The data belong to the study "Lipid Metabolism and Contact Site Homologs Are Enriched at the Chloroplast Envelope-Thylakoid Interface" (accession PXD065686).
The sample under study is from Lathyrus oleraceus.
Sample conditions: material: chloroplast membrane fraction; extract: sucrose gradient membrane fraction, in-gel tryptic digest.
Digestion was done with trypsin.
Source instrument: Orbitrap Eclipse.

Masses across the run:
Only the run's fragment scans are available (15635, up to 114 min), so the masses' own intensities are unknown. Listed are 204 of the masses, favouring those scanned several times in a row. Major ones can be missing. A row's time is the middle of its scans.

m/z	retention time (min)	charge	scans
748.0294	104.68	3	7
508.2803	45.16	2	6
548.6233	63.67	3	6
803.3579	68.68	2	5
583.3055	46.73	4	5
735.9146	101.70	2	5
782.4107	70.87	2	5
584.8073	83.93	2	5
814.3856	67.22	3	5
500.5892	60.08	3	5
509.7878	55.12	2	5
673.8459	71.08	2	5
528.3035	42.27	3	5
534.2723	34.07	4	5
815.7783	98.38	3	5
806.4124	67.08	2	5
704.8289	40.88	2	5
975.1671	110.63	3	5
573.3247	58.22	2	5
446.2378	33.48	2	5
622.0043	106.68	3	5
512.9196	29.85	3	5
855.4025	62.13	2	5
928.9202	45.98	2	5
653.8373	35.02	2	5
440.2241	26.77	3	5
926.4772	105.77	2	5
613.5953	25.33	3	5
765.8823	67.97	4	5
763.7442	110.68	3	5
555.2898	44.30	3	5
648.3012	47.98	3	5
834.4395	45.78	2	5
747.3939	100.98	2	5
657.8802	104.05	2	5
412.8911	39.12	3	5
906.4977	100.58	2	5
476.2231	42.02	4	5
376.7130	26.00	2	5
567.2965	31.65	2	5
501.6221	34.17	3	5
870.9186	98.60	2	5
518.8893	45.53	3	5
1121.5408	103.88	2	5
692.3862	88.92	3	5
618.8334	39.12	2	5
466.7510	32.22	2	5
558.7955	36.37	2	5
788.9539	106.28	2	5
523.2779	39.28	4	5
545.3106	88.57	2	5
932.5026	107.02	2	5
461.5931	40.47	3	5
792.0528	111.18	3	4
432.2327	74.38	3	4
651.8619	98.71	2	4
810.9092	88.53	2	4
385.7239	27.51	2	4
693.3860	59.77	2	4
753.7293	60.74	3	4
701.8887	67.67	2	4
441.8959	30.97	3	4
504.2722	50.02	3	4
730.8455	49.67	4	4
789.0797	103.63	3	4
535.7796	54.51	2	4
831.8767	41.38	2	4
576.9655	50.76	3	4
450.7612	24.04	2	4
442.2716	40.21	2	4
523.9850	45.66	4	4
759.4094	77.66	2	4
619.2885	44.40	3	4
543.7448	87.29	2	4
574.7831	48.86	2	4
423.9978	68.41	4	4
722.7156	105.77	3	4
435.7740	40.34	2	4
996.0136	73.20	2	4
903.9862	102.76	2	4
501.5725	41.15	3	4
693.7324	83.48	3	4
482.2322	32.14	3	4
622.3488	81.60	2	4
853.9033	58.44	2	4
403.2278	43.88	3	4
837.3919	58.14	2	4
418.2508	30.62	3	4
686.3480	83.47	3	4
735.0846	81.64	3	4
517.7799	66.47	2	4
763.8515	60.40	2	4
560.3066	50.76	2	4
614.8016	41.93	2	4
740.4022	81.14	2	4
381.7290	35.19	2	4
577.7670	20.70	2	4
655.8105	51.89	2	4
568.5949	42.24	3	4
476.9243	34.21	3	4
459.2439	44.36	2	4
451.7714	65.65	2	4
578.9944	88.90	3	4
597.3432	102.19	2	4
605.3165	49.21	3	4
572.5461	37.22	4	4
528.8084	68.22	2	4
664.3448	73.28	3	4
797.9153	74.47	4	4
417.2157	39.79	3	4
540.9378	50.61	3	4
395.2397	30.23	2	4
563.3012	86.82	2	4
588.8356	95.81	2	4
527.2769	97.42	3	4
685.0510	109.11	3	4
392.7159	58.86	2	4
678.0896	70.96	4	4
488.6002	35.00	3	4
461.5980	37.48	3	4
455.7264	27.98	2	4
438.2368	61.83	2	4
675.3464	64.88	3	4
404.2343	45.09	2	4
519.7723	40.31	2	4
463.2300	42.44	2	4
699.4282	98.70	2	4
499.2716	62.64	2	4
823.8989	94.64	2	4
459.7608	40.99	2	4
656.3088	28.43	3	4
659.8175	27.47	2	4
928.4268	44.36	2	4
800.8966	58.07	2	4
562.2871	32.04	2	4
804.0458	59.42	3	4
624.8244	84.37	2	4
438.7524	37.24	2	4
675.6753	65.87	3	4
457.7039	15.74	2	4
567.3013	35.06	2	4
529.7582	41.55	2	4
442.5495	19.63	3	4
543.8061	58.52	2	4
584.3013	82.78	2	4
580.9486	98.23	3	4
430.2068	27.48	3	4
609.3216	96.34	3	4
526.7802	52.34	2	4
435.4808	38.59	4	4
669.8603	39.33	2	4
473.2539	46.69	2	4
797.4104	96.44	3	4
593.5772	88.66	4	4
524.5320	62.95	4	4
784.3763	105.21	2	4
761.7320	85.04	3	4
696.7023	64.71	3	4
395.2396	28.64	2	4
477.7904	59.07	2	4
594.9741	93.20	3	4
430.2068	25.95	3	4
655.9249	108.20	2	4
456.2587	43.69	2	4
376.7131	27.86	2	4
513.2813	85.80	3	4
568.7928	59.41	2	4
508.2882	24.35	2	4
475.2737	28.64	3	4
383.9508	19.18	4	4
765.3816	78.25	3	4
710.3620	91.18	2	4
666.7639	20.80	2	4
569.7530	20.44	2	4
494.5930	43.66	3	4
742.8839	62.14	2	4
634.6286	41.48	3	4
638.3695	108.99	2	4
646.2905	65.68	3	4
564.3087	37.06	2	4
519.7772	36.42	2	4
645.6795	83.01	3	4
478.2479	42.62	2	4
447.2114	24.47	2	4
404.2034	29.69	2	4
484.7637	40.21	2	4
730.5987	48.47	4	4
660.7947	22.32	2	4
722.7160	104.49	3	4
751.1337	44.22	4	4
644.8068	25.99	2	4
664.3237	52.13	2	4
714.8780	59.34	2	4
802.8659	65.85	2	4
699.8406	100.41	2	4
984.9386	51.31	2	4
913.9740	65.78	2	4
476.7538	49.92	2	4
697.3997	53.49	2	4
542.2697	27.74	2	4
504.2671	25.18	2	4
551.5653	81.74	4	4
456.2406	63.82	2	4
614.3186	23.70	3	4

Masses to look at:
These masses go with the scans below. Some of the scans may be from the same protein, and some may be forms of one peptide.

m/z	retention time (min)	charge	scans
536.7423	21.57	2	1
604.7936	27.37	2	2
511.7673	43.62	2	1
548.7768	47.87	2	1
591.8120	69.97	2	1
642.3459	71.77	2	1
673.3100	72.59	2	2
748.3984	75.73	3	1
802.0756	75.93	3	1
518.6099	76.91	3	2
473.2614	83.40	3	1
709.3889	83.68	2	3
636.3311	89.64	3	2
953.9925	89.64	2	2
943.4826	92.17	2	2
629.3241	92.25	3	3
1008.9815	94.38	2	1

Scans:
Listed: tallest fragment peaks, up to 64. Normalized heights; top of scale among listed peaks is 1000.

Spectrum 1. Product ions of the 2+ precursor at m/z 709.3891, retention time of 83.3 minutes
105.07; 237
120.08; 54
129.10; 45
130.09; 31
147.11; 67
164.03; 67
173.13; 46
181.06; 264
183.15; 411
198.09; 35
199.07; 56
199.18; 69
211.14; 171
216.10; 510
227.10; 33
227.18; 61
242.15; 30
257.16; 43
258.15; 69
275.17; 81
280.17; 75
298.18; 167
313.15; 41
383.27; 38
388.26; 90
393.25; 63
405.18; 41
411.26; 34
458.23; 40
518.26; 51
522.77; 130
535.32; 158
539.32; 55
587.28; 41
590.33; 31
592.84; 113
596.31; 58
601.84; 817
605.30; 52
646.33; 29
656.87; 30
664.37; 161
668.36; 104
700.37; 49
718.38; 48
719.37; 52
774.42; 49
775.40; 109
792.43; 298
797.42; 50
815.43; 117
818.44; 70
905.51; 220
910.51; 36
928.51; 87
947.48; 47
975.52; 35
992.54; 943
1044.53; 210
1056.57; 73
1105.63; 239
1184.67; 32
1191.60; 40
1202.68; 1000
Assignments:
147.11 y1
275.17 y2
388.26 y3
535.32 y4
664.37 y5
792.43 y6
905.51 y7
992.54 y8
1105.63 y9
1202.68 y10
601.84 y10++
216.10 b2
313.15 b3
129.10 y1-H2O
130.09 y1-NH3
257.16 y2-H2O
258.15 y2-NH3
774.42 y6-H2O
775.40 y6-NH3
975.52 y8-NH3
1184.67 y10-H2O
592.84 y10-H2O++
656.87 y11-H2O++
198.09 b2-H2O
199.07 b2-NH3
183.15 PL-CO internal
211.14 PL internal
242.15 IQ internal
280.17 PLS-H2O internal
298.18 PLS internal
405.18 QEF internal
411.26 PLSI internal
458.23 SIQE internal
518.26 IQEF internal
539.32 PLSIQ internal
668.36 PLSIQE internal
120.08 immonium F
Best match: SQPLSIQEFLQK (prob. 0.99)

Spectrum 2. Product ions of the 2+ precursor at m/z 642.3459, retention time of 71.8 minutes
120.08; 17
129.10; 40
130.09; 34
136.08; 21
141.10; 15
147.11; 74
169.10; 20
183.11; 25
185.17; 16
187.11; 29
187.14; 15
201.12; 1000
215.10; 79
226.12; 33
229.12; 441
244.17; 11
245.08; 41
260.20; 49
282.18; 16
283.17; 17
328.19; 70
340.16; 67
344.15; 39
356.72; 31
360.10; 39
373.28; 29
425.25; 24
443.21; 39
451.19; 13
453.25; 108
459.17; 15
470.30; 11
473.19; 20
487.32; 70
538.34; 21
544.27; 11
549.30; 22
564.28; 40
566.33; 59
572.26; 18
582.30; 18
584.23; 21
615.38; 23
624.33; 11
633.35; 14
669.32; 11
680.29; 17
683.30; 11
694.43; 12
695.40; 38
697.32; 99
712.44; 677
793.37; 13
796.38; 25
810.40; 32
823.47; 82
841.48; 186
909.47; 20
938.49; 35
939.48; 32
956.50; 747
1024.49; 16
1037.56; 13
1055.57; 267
Assignments:
147.11 y1
244.17 y2
956.50 y8
1055.57 y9
229.12 b2
328.19 b3
939.48 b8
129.10 y1-H2O
130.09 y1-NH3
938.49 y8-H2O
1037.56 y9-H2O
201.12 a2
226.12 PQ internal
Best match: VEVQ(+0.98)KPQETPK (prob. 0.60); or VEVQKPQ(+0.98)ETPK (prob. 0.35)

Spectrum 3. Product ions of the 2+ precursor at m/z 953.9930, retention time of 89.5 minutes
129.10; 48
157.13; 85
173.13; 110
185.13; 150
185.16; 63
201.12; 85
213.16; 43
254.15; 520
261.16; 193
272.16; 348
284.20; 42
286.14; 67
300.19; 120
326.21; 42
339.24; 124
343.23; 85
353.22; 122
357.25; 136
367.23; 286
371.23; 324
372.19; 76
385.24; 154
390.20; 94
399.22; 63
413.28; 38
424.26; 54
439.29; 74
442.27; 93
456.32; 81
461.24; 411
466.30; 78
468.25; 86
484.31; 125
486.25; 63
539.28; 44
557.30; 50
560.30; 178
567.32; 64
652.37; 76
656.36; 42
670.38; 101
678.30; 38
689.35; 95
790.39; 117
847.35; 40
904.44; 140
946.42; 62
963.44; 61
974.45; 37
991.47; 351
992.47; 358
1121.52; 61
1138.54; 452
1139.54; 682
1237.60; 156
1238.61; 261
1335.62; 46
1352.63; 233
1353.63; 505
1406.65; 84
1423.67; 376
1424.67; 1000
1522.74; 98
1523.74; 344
Assignments:
261.16 y2
390.20 y3
461.24 y4
560.30 y5
689.35 y6
790.39 y7
904.44 y8
991.47 y9
1138.54 y10
1237.60 y11
1352.63 y12
1423.67 y13
1522.74 y14
185.13 b2
272.16 b3
385.24 b4
484.31 b5
670.38 b7
129.10 y1-H2O
372.19 y3-H2O
974.45 y9-NH3
1121.52 y10-NH3
1335.62 y12-NH3
1406.65 y13-NH3
254.15 b3-H2O
367.23 b4-H2O
466.30 b5-H2O
652.37 b7-H2O
157.13 a2
357.25 a4
456.32 a5
173.13 SL-CO internal
185.16 LV-CO internal
201.12 SL internal
213.16 LV internal
284.20 LVA internal
286.14 VAD internal
300.19 SLV internal
371.23 ASLV internal
399.22 LVAD internal
992.47 y9 iso1
Best match: IASLVADVFSNTEVAENK (prob. 0.99)

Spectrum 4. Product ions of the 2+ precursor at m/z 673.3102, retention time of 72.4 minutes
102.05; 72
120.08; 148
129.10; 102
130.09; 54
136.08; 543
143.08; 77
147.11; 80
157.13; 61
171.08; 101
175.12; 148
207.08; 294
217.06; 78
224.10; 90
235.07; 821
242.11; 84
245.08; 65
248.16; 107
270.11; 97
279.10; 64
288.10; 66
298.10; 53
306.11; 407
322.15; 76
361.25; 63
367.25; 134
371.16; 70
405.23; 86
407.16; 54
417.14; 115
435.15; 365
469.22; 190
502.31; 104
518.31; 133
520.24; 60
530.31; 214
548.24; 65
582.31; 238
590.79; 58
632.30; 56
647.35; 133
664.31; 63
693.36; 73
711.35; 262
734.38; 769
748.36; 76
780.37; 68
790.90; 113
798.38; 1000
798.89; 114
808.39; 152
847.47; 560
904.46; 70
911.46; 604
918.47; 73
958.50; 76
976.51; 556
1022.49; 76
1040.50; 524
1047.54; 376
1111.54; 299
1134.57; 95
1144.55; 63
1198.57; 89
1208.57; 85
Assignments:
175.12 y1
322.15 y2
469.22 y3
582.31 y4
711.35 y5
798.38 y6
911.46 y7
1040.50 y8
1111.54 y9
1198.57 y10
235.07 b2
306.11 b3
435.15 b4
548.24 b5
405.23 y3-CH4SO
518.31 y4-CH4SO
647.35 y5-CH4SO
734.38 y6-CH4SO
780.37 y6-H2O
847.47 y7-CH4SO
976.51 y8-CH4SO
1022.49 y8-H2O
1047.54 y9-CH4SO
1134.57 y10-CH4SO
590.79 y10-H2O++
171.08 b2-CH4SO
217.06 b2-H2O
242.11 b3-CH4SO
288.10 b3-H2O
371.16 b4-CH4SO
417.14 b4-H2O
207.08 a2
407.16 a4
664.31 precursor-H2O++
102.05 immonium E
120.08 immonium F
Best match: M(+15.99)SAELSELFM(+15.99)R (prob. 0.99)

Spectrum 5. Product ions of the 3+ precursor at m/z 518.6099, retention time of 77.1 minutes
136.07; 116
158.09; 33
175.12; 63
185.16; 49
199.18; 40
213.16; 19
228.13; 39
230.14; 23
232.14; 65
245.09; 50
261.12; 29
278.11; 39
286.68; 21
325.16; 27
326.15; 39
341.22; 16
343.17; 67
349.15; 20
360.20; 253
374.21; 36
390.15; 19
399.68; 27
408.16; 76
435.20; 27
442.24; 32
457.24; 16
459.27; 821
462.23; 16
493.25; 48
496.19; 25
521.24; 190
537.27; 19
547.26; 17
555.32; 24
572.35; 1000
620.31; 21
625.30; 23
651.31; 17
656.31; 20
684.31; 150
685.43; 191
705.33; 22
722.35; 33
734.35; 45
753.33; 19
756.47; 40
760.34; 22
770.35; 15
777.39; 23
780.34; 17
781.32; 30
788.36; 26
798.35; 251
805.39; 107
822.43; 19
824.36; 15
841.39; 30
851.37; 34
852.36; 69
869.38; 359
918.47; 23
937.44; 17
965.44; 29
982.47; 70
Assignments:
175.12 y1
232.14 y2
360.20 y3
459.27 y4
230.14 y4++
572.35 y5
286.68 y5++
685.43 y6
756.47 y7
245.09 b2
408.16 b3
521.24 b4
684.31 b5
798.35 b6
869.38 b7
982.47 b8
158.09 y1-NH3
343.17 y3-NH3
442.24 y4-NH3
555.32 y5-NH3
390.15 b3-H2O
457.24 b4-CH4SO
620.31 b5-CH4SO
734.35 b6-CH4SO
780.34 b6-H2O
781.32 b6-NH3
805.39 b7-CH4SO
851.37 b7-H2O
852.36 b7-NH3
918.47 b8-CH4SO
965.44 b8-NH3
493.25 a4
656.31 a5
770.35 a6
841.39 a7
185.16 IV-CO internal
213.16 IV internal
228.13 VQ internal
261.12 PY internal
278.11 YN internal
341.22 IVQ internal
349.15 YNA internal
374.21 PYI internal
462.23 IYNA internal
537.27 PYIY internal
651.31 PYIYN internal
722.35 PYIYNA internal
136.07 immonium Y
Best match: M(+15.99)PYIYNALIVQGR (prob. 0.98)

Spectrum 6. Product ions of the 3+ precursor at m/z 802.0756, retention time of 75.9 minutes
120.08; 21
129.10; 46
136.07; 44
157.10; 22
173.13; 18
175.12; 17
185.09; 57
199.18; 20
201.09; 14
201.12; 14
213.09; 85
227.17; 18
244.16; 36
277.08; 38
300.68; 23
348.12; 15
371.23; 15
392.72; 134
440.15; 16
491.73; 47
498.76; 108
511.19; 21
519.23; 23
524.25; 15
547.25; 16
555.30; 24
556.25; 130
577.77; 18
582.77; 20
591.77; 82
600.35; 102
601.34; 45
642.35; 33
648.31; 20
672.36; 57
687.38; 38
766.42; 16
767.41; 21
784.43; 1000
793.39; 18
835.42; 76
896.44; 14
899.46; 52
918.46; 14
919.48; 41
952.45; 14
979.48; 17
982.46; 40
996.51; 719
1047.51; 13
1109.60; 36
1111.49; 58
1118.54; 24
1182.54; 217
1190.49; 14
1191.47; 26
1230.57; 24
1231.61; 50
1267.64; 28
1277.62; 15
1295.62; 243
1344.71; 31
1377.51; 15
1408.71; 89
Assignments:
175.12 y1
600.35 y5
300.68 y5++
687.38 y6
784.43 y7
392.72 y7++
899.46 y8
996.51 y9
498.76 y9++
1109.60 y10
555.30 y10++
371.23 b3
672.36 b6
835.42 b7
982.46 b8
491.73 b8++
1111.49 b9
556.25 b9++
1182.54 b10
591.77 b10++
1295.62 b11
648.31 b11++
1408.71 b12
766.42 y7-H2O
767.41 y7-NH3
979.48 y9-NH3
918.46 b8-CH4SO
1047.51 b9-CH4SO
547.25 b9-H2O++
1118.54 b10-CH4SO
582.77 b10-H2O++
1344.71 b12-CH4SO
157.10 PS-CO internal
185.09 PS internal
199.18 LI-CO internal
201.09 EA internal
213.09 PD internal
227.17 LI internal
277.08 M(+15.99)E internal
348.12 M(+15.99)EA internal
440.15 YM(+15.99)E internal
511.19 EAYM(+15.99) internal
136.07 immonium Y
Best match: KELTEAYM(+15.99)EALIPDPSPTNIR (prob. 0.99)

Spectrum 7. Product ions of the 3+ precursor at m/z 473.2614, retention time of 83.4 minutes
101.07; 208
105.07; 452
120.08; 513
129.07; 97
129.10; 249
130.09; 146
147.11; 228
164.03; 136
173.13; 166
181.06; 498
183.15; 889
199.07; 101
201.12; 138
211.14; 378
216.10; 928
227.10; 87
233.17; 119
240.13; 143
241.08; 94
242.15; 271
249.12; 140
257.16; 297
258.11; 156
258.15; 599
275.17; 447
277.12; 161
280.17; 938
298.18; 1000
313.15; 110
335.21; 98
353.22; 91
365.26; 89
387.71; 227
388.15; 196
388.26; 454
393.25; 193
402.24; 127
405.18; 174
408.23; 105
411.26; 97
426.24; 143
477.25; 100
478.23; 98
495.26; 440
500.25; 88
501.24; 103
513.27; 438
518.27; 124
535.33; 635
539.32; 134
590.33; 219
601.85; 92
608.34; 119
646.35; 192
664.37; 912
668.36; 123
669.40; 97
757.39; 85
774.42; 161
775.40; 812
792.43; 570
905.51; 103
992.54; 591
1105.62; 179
Same neutral mass as scan 1, in a different charge state and at about the same time. Recurring here: scan 1's y3, y4, y5, y6, y7, y8, y9 and y10++.
Assignments:
147.11 y1
275.17 y2
388.26 y3
535.33 y4
664.37 y5
792.43 y6
905.51 y7
992.54 y8
1105.62 y9
601.85 y10++
216.10 b2
313.15 b3
426.24 b4
513.27 b5
129.10 y1-H2O
130.09 y1-NH3
257.16 y2-H2O
258.15 y2-NH3
646.35 y5-H2O
774.42 y6-H2O
775.40 y6-NH3
387.71 y6-H2O++
199.07 b2-NH3
408.23 b4-H2O
495.26 b5-H2O
608.34 b6-H2O
173.13 LS-CO internal
183.15 PL-CO internal
201.12 LS internal
211.14 PL internal
242.15 IQ internal
249.12 EF-CO internal
258.11 QE internal
277.12 EF internal
280.17 PLS-H2O internal
298.18 PLS internal
405.18 QEF internal
411.26 PLSI internal
539.32 PLSIQ internal
668.36 PLSIQE internal
101.07 immonium Q
120.08 immonium F
Best match: SQPLSIQEFLQK (prob. 0.99)

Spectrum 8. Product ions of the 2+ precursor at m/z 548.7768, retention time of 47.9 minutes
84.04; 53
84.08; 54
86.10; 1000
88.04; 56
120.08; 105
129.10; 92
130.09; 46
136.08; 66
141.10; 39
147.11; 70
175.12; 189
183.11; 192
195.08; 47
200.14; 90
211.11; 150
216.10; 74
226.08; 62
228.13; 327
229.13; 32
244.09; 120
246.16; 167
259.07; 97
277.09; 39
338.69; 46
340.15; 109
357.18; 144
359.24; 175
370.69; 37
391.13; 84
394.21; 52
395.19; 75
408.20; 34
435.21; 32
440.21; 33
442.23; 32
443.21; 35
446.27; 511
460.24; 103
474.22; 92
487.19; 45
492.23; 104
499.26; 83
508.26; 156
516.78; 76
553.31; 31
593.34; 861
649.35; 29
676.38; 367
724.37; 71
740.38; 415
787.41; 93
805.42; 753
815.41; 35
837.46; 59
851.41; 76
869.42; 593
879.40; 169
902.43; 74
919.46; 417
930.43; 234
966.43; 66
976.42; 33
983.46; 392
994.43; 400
Assignments:
175.12 y1
246.16 y2
359.24 y3
446.27 y4
593.34 y5
740.38 y6
370.69 y6++
869.42 y7
435.21 y7++
983.46 y8
492.23 y8++
228.13 b2
357.18 b3
229.13 y2-NH3
676.38 y6-CH4SO
338.69 y6-CH4SO++
805.42 y7-CH4SO
919.46 y8-CH4SO
966.43 y8-NH3
460.24 y8-CH4SO++
211.11 b2-NH3
340.15 b3-NH3
487.19 b4-NH3
200.14 a2
516.78 precursor-CH4SO++
216.10 NE-CO internal
226.08 NE-H2O internal
244.09 NE internal
259.07 EM(+15.99)-H2O internal
277.09 EM(+15.99) internal
391.13 NEM(+15.99) internal
84.04 immonium E-H2O
86.10 immonium L/I
120.08 immonium F
Best match: INEM(+15.99)FSLAR (prob. 0.99)

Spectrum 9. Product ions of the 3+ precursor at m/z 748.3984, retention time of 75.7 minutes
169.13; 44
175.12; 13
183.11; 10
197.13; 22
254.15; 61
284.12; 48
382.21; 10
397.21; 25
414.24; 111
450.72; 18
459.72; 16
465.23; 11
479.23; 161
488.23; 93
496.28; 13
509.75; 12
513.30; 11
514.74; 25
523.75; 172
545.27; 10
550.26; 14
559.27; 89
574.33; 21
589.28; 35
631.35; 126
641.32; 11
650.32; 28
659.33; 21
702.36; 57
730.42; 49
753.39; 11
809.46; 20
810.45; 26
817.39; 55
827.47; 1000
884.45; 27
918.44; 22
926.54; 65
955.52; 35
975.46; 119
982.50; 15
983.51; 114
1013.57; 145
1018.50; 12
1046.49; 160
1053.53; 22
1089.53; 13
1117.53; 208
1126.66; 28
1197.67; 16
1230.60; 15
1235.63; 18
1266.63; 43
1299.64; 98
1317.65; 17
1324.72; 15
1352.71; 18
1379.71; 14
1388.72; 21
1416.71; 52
Assignments:
175.12 y1
574.33 y6
631.35 y7
730.42 y8
827.47 y9
414.24 y9++
926.54 y10
1013.57 y11
1126.66 y12
589.28 b5
702.36 b6
817.39 b7
918.44 b8
459.72 b8++
975.46 b9
488.23 b9++
1046.49 b10
523.75 b10++
1117.53 b11
559.27 b11++
1317.65 b13
659.33 b13++
1416.71 b14
809.46 y9-H2O
810.45 y9-NH3
753.39 b7-CH4SO
450.72 b8-H2O++
479.23 b9-H2O++
982.50 b10-CH4SO
514.74 b10-H2O++
1053.53 b11-CH4SO
550.26 b11-H2O++
1299.64 b13-H2O
650.32 b13-H2O++
1352.71 b14-CH4SO
1018.50 a10
1089.53 a11
1388.72 a14
169.13 VP-CO internal
197.13 VP internal
254.15 PVG internal
382.21 PVGGA internal
Best match: RGM(+15.99)EVIDTGAALSVPVGGATLGR (prob. 0.99)

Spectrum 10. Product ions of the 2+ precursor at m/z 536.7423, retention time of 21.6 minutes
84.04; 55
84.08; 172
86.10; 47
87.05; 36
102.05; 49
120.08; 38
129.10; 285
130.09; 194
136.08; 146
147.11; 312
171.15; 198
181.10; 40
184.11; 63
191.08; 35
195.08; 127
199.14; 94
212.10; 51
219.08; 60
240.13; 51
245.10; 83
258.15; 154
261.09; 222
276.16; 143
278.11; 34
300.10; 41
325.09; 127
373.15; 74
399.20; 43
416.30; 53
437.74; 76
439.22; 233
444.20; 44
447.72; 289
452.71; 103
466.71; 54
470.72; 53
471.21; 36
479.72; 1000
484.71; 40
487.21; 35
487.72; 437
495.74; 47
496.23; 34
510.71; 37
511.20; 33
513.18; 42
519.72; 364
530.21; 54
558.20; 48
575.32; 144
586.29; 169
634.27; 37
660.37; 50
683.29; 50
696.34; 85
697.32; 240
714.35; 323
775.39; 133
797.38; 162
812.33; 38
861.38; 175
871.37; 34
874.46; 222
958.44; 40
Assignments:
147.11 y1
276.16 y2
439.22 y3
586.29 y4
714.35 y5
861.38 y6
958.44 y7
479.72 y7++
212.10 b2
634.27 b5
129.10 y1-H2O
130.09 y1-NH3
258.15 y2-H2O
696.34 y5-H2O
697.32 y5-NH3
797.38 y6-CH4SO
447.72 y7-CH4SO++
470.72 y7-H2O++
471.21 y7-NH3++
195.08 b2-NH3
87.05 a1
184.11 a2
245.10 PM(+15.99) internal
373.15 PM(+15.99)Q internal
683.29 PM(+15.99)QFY internal
812.33 PM(+15.99)QFYE internal
84.04 immonium E-H2O
84.08 immonium K-NH3
102.05 immonium E
120.08 immonium F
136.08 immonium Y
Best match: NPM(+15.99)QFYEK (prob. 0.99)
Probably mixed in: VVVDEDLRK/2 at m/z 536.80, with b2 199.14, y3 416.30, y5 660.37, y6 775.39, y7 874.46

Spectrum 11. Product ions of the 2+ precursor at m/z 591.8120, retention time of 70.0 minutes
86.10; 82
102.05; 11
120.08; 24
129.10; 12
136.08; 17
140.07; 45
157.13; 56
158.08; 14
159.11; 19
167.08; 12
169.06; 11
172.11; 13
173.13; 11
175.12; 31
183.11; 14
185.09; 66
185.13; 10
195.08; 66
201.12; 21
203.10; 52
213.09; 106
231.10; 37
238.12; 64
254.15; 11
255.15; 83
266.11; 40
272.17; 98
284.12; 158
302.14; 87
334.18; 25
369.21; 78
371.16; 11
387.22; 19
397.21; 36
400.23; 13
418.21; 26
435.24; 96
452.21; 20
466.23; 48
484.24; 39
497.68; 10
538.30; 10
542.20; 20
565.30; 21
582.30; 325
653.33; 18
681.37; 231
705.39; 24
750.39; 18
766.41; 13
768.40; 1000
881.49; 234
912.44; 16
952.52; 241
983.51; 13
Assignments:
175.12 y1
272.17 y2
435.24 y3
582.30 y4
681.37 y5
768.40 y6
881.49 y7
952.52 y8
231.10 b2
302.14 b3
255.15 y2-NH3
418.21 y3-NH3
750.39 y6-H2O
213.09 b2-H2O
284.12 b3-H2O
397.21 b4-H2O
484.24 b5-H2O
102.05 a1
203.10 a2
157.13 AI-CO internal
173.13 IS-CO internal
183.11 IS-H2O internal
185.13 AI internal
201.12 IS internal
334.18 SVF internal
86.10 immonium L/I
120.08 immonium F
136.08 immonium Y
Best match: ETAISVFYPR (prob. 0.99)

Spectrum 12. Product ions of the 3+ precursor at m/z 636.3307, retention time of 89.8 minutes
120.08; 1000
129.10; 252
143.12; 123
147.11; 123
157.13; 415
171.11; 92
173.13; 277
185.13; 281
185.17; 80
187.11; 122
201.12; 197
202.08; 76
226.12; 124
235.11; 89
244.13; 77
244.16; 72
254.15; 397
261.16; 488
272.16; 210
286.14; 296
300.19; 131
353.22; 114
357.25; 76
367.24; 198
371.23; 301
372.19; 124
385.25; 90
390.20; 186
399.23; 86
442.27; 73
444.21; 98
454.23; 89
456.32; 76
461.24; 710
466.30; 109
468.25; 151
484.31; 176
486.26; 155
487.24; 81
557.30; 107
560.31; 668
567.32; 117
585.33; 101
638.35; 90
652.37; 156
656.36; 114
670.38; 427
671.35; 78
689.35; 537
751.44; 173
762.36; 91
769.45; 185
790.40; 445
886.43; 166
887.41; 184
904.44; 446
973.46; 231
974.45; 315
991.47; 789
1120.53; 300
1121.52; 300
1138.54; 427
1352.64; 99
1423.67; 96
Same neutral mass as scan 3, at another charge and at about the same time. Recurring here: scan 3's y5, y6, y7, y8, y9, y10, y12 and y13.
Assignments:
147.11 y1
261.16 y2
390.20 y3
461.24 y4
560.31 y5
689.35 y6
790.40 y7
904.44 y8
991.47 y9
1138.54 y10
1352.64 y12
1423.67 y13
185.13 b2
272.16 b3
385.25 b4
484.31 b5
670.38 b7
769.45 b8
129.10 y1-H2O
244.13 y2-NH3
372.19 y3-H2O
444.21 y4-NH3
886.43 y8-H2O
887.41 y8-NH3
973.46 y9-H2O
974.45 y9-NH3
487.24 y9-H2O++
1120.53 y10-H2O
1121.52 y10-NH3
254.15 b3-H2O
367.24 b4-H2O
466.30 b5-H2O
652.37 b7-H2O
751.44 b8-H2O
157.13 a2
244.16 a3
357.25 a4
456.32 a5
143.12 VA-CO internal
171.11 VA internal
173.13 SL-CO internal
201.12 SL internal
202.08 SN internal
235.11 FS internal
286.14 VAD internal
300.19 SLV internal
371.23 ASLV internal
399.23 LVAD internal
120.08 immonium F
Best match: IASLVADVFSNTEVAENK (prob. 0.99)

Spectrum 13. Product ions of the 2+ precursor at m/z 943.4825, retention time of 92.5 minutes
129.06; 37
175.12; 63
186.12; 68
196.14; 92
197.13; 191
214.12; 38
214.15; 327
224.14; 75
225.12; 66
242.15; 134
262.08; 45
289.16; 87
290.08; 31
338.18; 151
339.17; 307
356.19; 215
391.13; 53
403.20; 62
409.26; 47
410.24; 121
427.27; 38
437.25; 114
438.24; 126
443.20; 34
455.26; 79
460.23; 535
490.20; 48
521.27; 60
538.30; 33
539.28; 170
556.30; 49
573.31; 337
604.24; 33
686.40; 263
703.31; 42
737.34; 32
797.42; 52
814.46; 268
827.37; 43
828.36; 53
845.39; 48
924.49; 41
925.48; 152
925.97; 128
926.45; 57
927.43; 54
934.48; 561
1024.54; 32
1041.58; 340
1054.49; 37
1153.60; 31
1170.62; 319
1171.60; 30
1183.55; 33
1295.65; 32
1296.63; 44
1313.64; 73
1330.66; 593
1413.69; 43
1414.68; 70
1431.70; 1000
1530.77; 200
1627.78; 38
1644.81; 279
Assignments:
175.12 y1
289.16 y2
403.20 y3
460.23 y4
573.31 y5
686.40 y6
814.46 y7
1041.58 y9
1170.62 y10
1330.66 y11
1431.70 y12
1530.77 y13
1644.81 y14
242.15 b2
356.19 b3
455.26 b4
845.39 b7
443.20 y4-NH3
797.42 y7-NH3
925.48 y8-NH3
1153.60 y10-NH3
1413.69 y12-H2O
1414.68 y12-NH3
1627.78 y14-NH3
224.14 b2-H2O
225.12 b2-NH3
338.18 b3-H2O
339.17 b3-NH3
437.25 b4-H2O
438.24 b4-NH3
538.30 b5-H2O
539.28 b5-NH3
827.37 b7-H2O
828.36 b7-NH3
927.43 b8-NH3
1054.49 b9-H2O
1183.55 b10-NH3
1295.65 b11-H2O
1296.63 b11-NH3
214.15 a2
427.27 a4
934.48 precursor-H2O++
186.12 NV-CO internal
214.12 NV internal
262.08 TC(+57.02) internal
290.08 C(+57.02)E internal
391.13 TC(+57.02)E internal
490.20 VTC(+57.02)E internal
Best match: QINVTC(+57.02)EVQQLLGNNR (prob. 0.99)

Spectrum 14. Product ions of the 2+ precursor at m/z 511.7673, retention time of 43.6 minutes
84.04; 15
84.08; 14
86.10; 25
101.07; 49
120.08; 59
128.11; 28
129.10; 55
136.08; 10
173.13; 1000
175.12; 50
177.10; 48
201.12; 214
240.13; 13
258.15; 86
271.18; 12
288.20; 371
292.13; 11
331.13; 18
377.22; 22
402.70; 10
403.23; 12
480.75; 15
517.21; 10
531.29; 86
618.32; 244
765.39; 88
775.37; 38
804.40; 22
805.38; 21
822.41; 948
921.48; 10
Assignments:
175.12 y1
288.20 y2
403.23 y3
531.29 y5
618.32 y6
765.39 y7
822.41 y8
921.48 y9
201.12 b2
258.15 b3
271.18 y2-NH3
804.40 y8-H2O
805.38 y8-NH3
402.70 y8-H2O++
240.13 b3-H2O
173.13 a2
292.13 GFS internal
331.13 SGAD internal
86.10 immonium L/I
120.08 immonium F
Best match: TVGFSGADIR (prob. 0.99)

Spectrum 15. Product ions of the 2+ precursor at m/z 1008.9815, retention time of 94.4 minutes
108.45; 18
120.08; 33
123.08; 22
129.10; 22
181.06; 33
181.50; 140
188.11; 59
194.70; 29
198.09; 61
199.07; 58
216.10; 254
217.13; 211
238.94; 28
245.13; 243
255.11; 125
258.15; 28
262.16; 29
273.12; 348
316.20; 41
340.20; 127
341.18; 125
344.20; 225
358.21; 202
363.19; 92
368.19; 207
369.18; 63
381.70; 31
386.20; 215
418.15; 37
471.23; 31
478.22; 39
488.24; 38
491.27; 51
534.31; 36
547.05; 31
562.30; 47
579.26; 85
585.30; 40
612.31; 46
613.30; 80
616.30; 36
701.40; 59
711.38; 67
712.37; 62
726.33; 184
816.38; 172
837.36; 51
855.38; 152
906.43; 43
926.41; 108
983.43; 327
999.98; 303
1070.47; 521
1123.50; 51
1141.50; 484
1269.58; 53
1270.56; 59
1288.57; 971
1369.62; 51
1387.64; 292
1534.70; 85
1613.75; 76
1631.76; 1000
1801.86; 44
Assignments:
363.19 y3
478.22 y4
579.26 y5
726.33 y6
855.38 y7
926.41 y8
983.43 y9
1070.47 y10
1141.50 y11
1288.57 y12
1387.64 y13
1534.70 y14
1631.76 y15
816.38 y15++
1801.86 y17
216.10 b2
273.12 b3
386.20 b4
129.10 y1-H2O
258.15 y2-H2O
837.36 y7-H2O
1123.50 y11-H2O
1270.56 y12-H2O
1369.62 y13-H2O
1613.75 y15-H2O
198.09 b2-H2O
199.07 b2-NH3
255.11 b3-H2O
368.19 b4-H2O
369.18 b4-NH3
612.31 b6-H2O
613.30 b6-NH3
711.38 b7-H2O
712.37 b7-NH3
188.11 a2
245.13 a3
358.21 a4
999.98 precursor-H2O++
344.20 PFV internal
562.30 PFVFA internal
120.08 immonium F
Best match: QSGLPFVFASGAEFTDSEK (prob. 0.99)

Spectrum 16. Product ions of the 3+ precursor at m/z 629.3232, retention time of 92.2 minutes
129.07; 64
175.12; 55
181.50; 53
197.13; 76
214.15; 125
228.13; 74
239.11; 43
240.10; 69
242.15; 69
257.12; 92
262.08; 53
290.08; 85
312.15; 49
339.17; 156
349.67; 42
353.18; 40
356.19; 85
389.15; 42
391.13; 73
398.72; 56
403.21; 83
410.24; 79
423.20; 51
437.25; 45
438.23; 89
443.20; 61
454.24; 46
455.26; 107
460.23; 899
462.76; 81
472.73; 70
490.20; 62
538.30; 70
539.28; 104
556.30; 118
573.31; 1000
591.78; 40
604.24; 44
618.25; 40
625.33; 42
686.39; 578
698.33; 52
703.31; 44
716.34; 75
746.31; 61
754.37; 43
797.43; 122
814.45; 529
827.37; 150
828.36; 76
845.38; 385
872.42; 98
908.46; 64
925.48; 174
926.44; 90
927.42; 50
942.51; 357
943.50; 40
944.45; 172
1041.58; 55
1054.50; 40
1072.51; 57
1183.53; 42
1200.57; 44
The same neutral mass as scan 13, at another charge and at about the same time. Recurring here: scan 13's b7, y1, y3, y4, y5, y6, y7 and y9.
Assignments:
175.12 y1
403.21 y3
460.23 y4
573.31 y5
686.39 y6
814.45 y7
942.51 y8
1041.58 y9
242.15 b2
356.19 b3
455.26 b4
716.34 b6
845.38 b7
944.45 b8
1072.51 b9
1200.57 b10
443.20 y4-NH3
797.43 y7-NH3
925.48 y8-NH3
339.17 b3-NH3
437.25 b4-H2O
438.23 b4-NH3
538.30 b5-H2O
539.28 b5-NH3
698.33 b6-H2O
827.37 b7-H2O
828.36 b7-NH3
926.44 b8-H2O
927.42 b8-NH3
1054.50 b9-H2O
1183.53 b10-NH3
214.15 a2
228.13 IN internal
257.12 QQ internal
262.08 TC(+57.02) internal
290.08 C(+57.02)E internal
389.15 C(+57.02)EV internal
391.13 TC(+57.02)E internal
490.20 VTC(+57.02)E internal
Best match: QINVTC(+57.02)EVQQLLGNNR (prob. 0.99)

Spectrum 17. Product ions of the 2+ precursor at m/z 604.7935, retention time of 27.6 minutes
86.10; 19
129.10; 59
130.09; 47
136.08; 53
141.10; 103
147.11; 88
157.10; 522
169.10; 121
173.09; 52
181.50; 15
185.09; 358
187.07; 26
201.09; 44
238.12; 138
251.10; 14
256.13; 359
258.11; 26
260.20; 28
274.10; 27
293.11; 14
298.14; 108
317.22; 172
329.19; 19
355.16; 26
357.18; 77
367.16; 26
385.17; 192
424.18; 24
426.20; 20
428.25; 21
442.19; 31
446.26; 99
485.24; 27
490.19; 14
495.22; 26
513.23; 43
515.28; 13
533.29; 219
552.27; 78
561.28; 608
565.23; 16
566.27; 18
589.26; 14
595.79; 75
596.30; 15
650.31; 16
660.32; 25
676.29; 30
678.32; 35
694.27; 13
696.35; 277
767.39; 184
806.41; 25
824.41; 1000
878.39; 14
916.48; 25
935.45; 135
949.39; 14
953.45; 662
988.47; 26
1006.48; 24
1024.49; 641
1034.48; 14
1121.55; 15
Assignments:
147.11 y1
260.20 y2
317.22 y3
446.26 y4
533.29 y5
696.35 y6
767.39 y7
824.41 y8
953.45 y9
1024.49 y10
1121.55 y11
561.28 y11++
185.09 b2
256.13 b3
385.17 b4
442.19 b5
513.23 b6
949.39 b10
129.10 y1-H2O
130.09 y1-NH3
428.25 y4-H2O
515.28 y5-H2O
806.41 y8-H2O
935.45 y9-H2O
1006.48 y10-H2O
552.27 y11-H2O++
238.12 b3-H2O
367.16 b4-H2O
424.18 b5-H2O
495.22 b6-H2O
157.10 a2
357.18 a4
485.24 a6
595.79 precursor-H2O++
141.10 PA-CO internal
169.10 PA internal
173.09 AE-CO internal
187.07 EG internal
201.09 AE internal
251.10 YS internal
258.11 AEG internal
274.10 SEG internal
298.14 PAE internal
355.16 PAEG internal
426.20 PAEGA internal
589.26 PAEGAY internal
86.10 immonium L/I
136.08 immonium Y
Best match: SPAEGAYSEGLK (prob. 0.99)

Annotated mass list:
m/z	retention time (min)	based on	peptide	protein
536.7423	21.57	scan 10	NPM(+15.99)QFYEK	ATP-dependent zinc metalloprotease FTSH 12 (A0A9D4XHG0)
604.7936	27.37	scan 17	SPAEGAYSEGLK	Rieske domain-containing protein (A0A9D5BDL3)
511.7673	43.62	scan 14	TVGFSGADIR	ATP-dependent zinc metalloprotease FTSH 12 (A0A9D4XHG0)
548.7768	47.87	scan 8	INEM(+15.99)FSLAR	ATP-dependent zinc metalloprotease FTSH 12 (A0A9D4XHG0)
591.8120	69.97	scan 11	ETAISVFYPR	ATP-dependent zinc metalloprotease FTSH 12 (A0A9D4XHG0)
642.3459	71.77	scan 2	VEVQ(+0.98)KPQETPK (site uncertain)	Translation initiation factor IF-3 (A0A9D5APJ7)
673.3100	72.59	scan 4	M(+15.99)SAELSELFM(+15.99)R	ATP-dependent zinc metalloprotease FTSH 12 (A0A9D4XHG0)
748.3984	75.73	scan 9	RGM(+15.99)EVIDTGAALSVPVGGATLGR	atpB
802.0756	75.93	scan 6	KELTEAYM(+15.99)EALIPDPSPTNIR	ATP-dependent zinc metalloprotease FTSH 12 (A0A9D4XHG0)
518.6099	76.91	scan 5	M(+15.99)PYIYNALIVQGR	atpB
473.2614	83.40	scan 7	SQPLSIQEFLQK	NAD(P)-binding domain-containing protein (A0A9D4ZZT6)
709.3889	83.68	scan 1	SQPLSIQEFLQK	NAD(P)-binding domain-containing protein (A0A9D4ZZT6)
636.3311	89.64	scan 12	IASLVADVFSNTEVAENK	NAD(P)-binding domain-containing protein (A0A9D4ZZT6)
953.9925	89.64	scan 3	IASLVADVFSNTEVAENK	NAD(P)-binding domain-containing protein (A0A9D4ZZT6)
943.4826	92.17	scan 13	QINVTC(+57.02)EVQQLLGNNR	atpB
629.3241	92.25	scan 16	QINVTC(+57.02)EVQQLLGNNR	atpB
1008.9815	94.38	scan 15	QSGLPFVFASGAEFTDSEK	ATP-dependent zinc metalloprotease FTSH 12 (A0A9D4XHG0)

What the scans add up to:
- Scans 1, 3, 7 and 12: 2 peptides of NAD(P)-binding domain-containing protein (KIW84_075688, A0A9D4ZZT6). These scans cover residues 254-265 and 312-329 of its 503 residues.
- Scans 4, 6, 8, 10, 11, 14 and 15: 7 peptides of ATP-dependent zinc metalloprotease FTSH 12 (KIW84_044279, A0A9D4XHG0). These scans cover residues 166-186, 496-503, 531-549, 555-563, 680-689, 779-788 and 888-898 of its 990 residues.
- Scans 5, 9, 13 and 16: 3 peptides of ATP synthase subunit beta, chloroplastic (atpB, P05037). These scans cover residues 40-52, 58-73 and 87-109 of its 491 residues.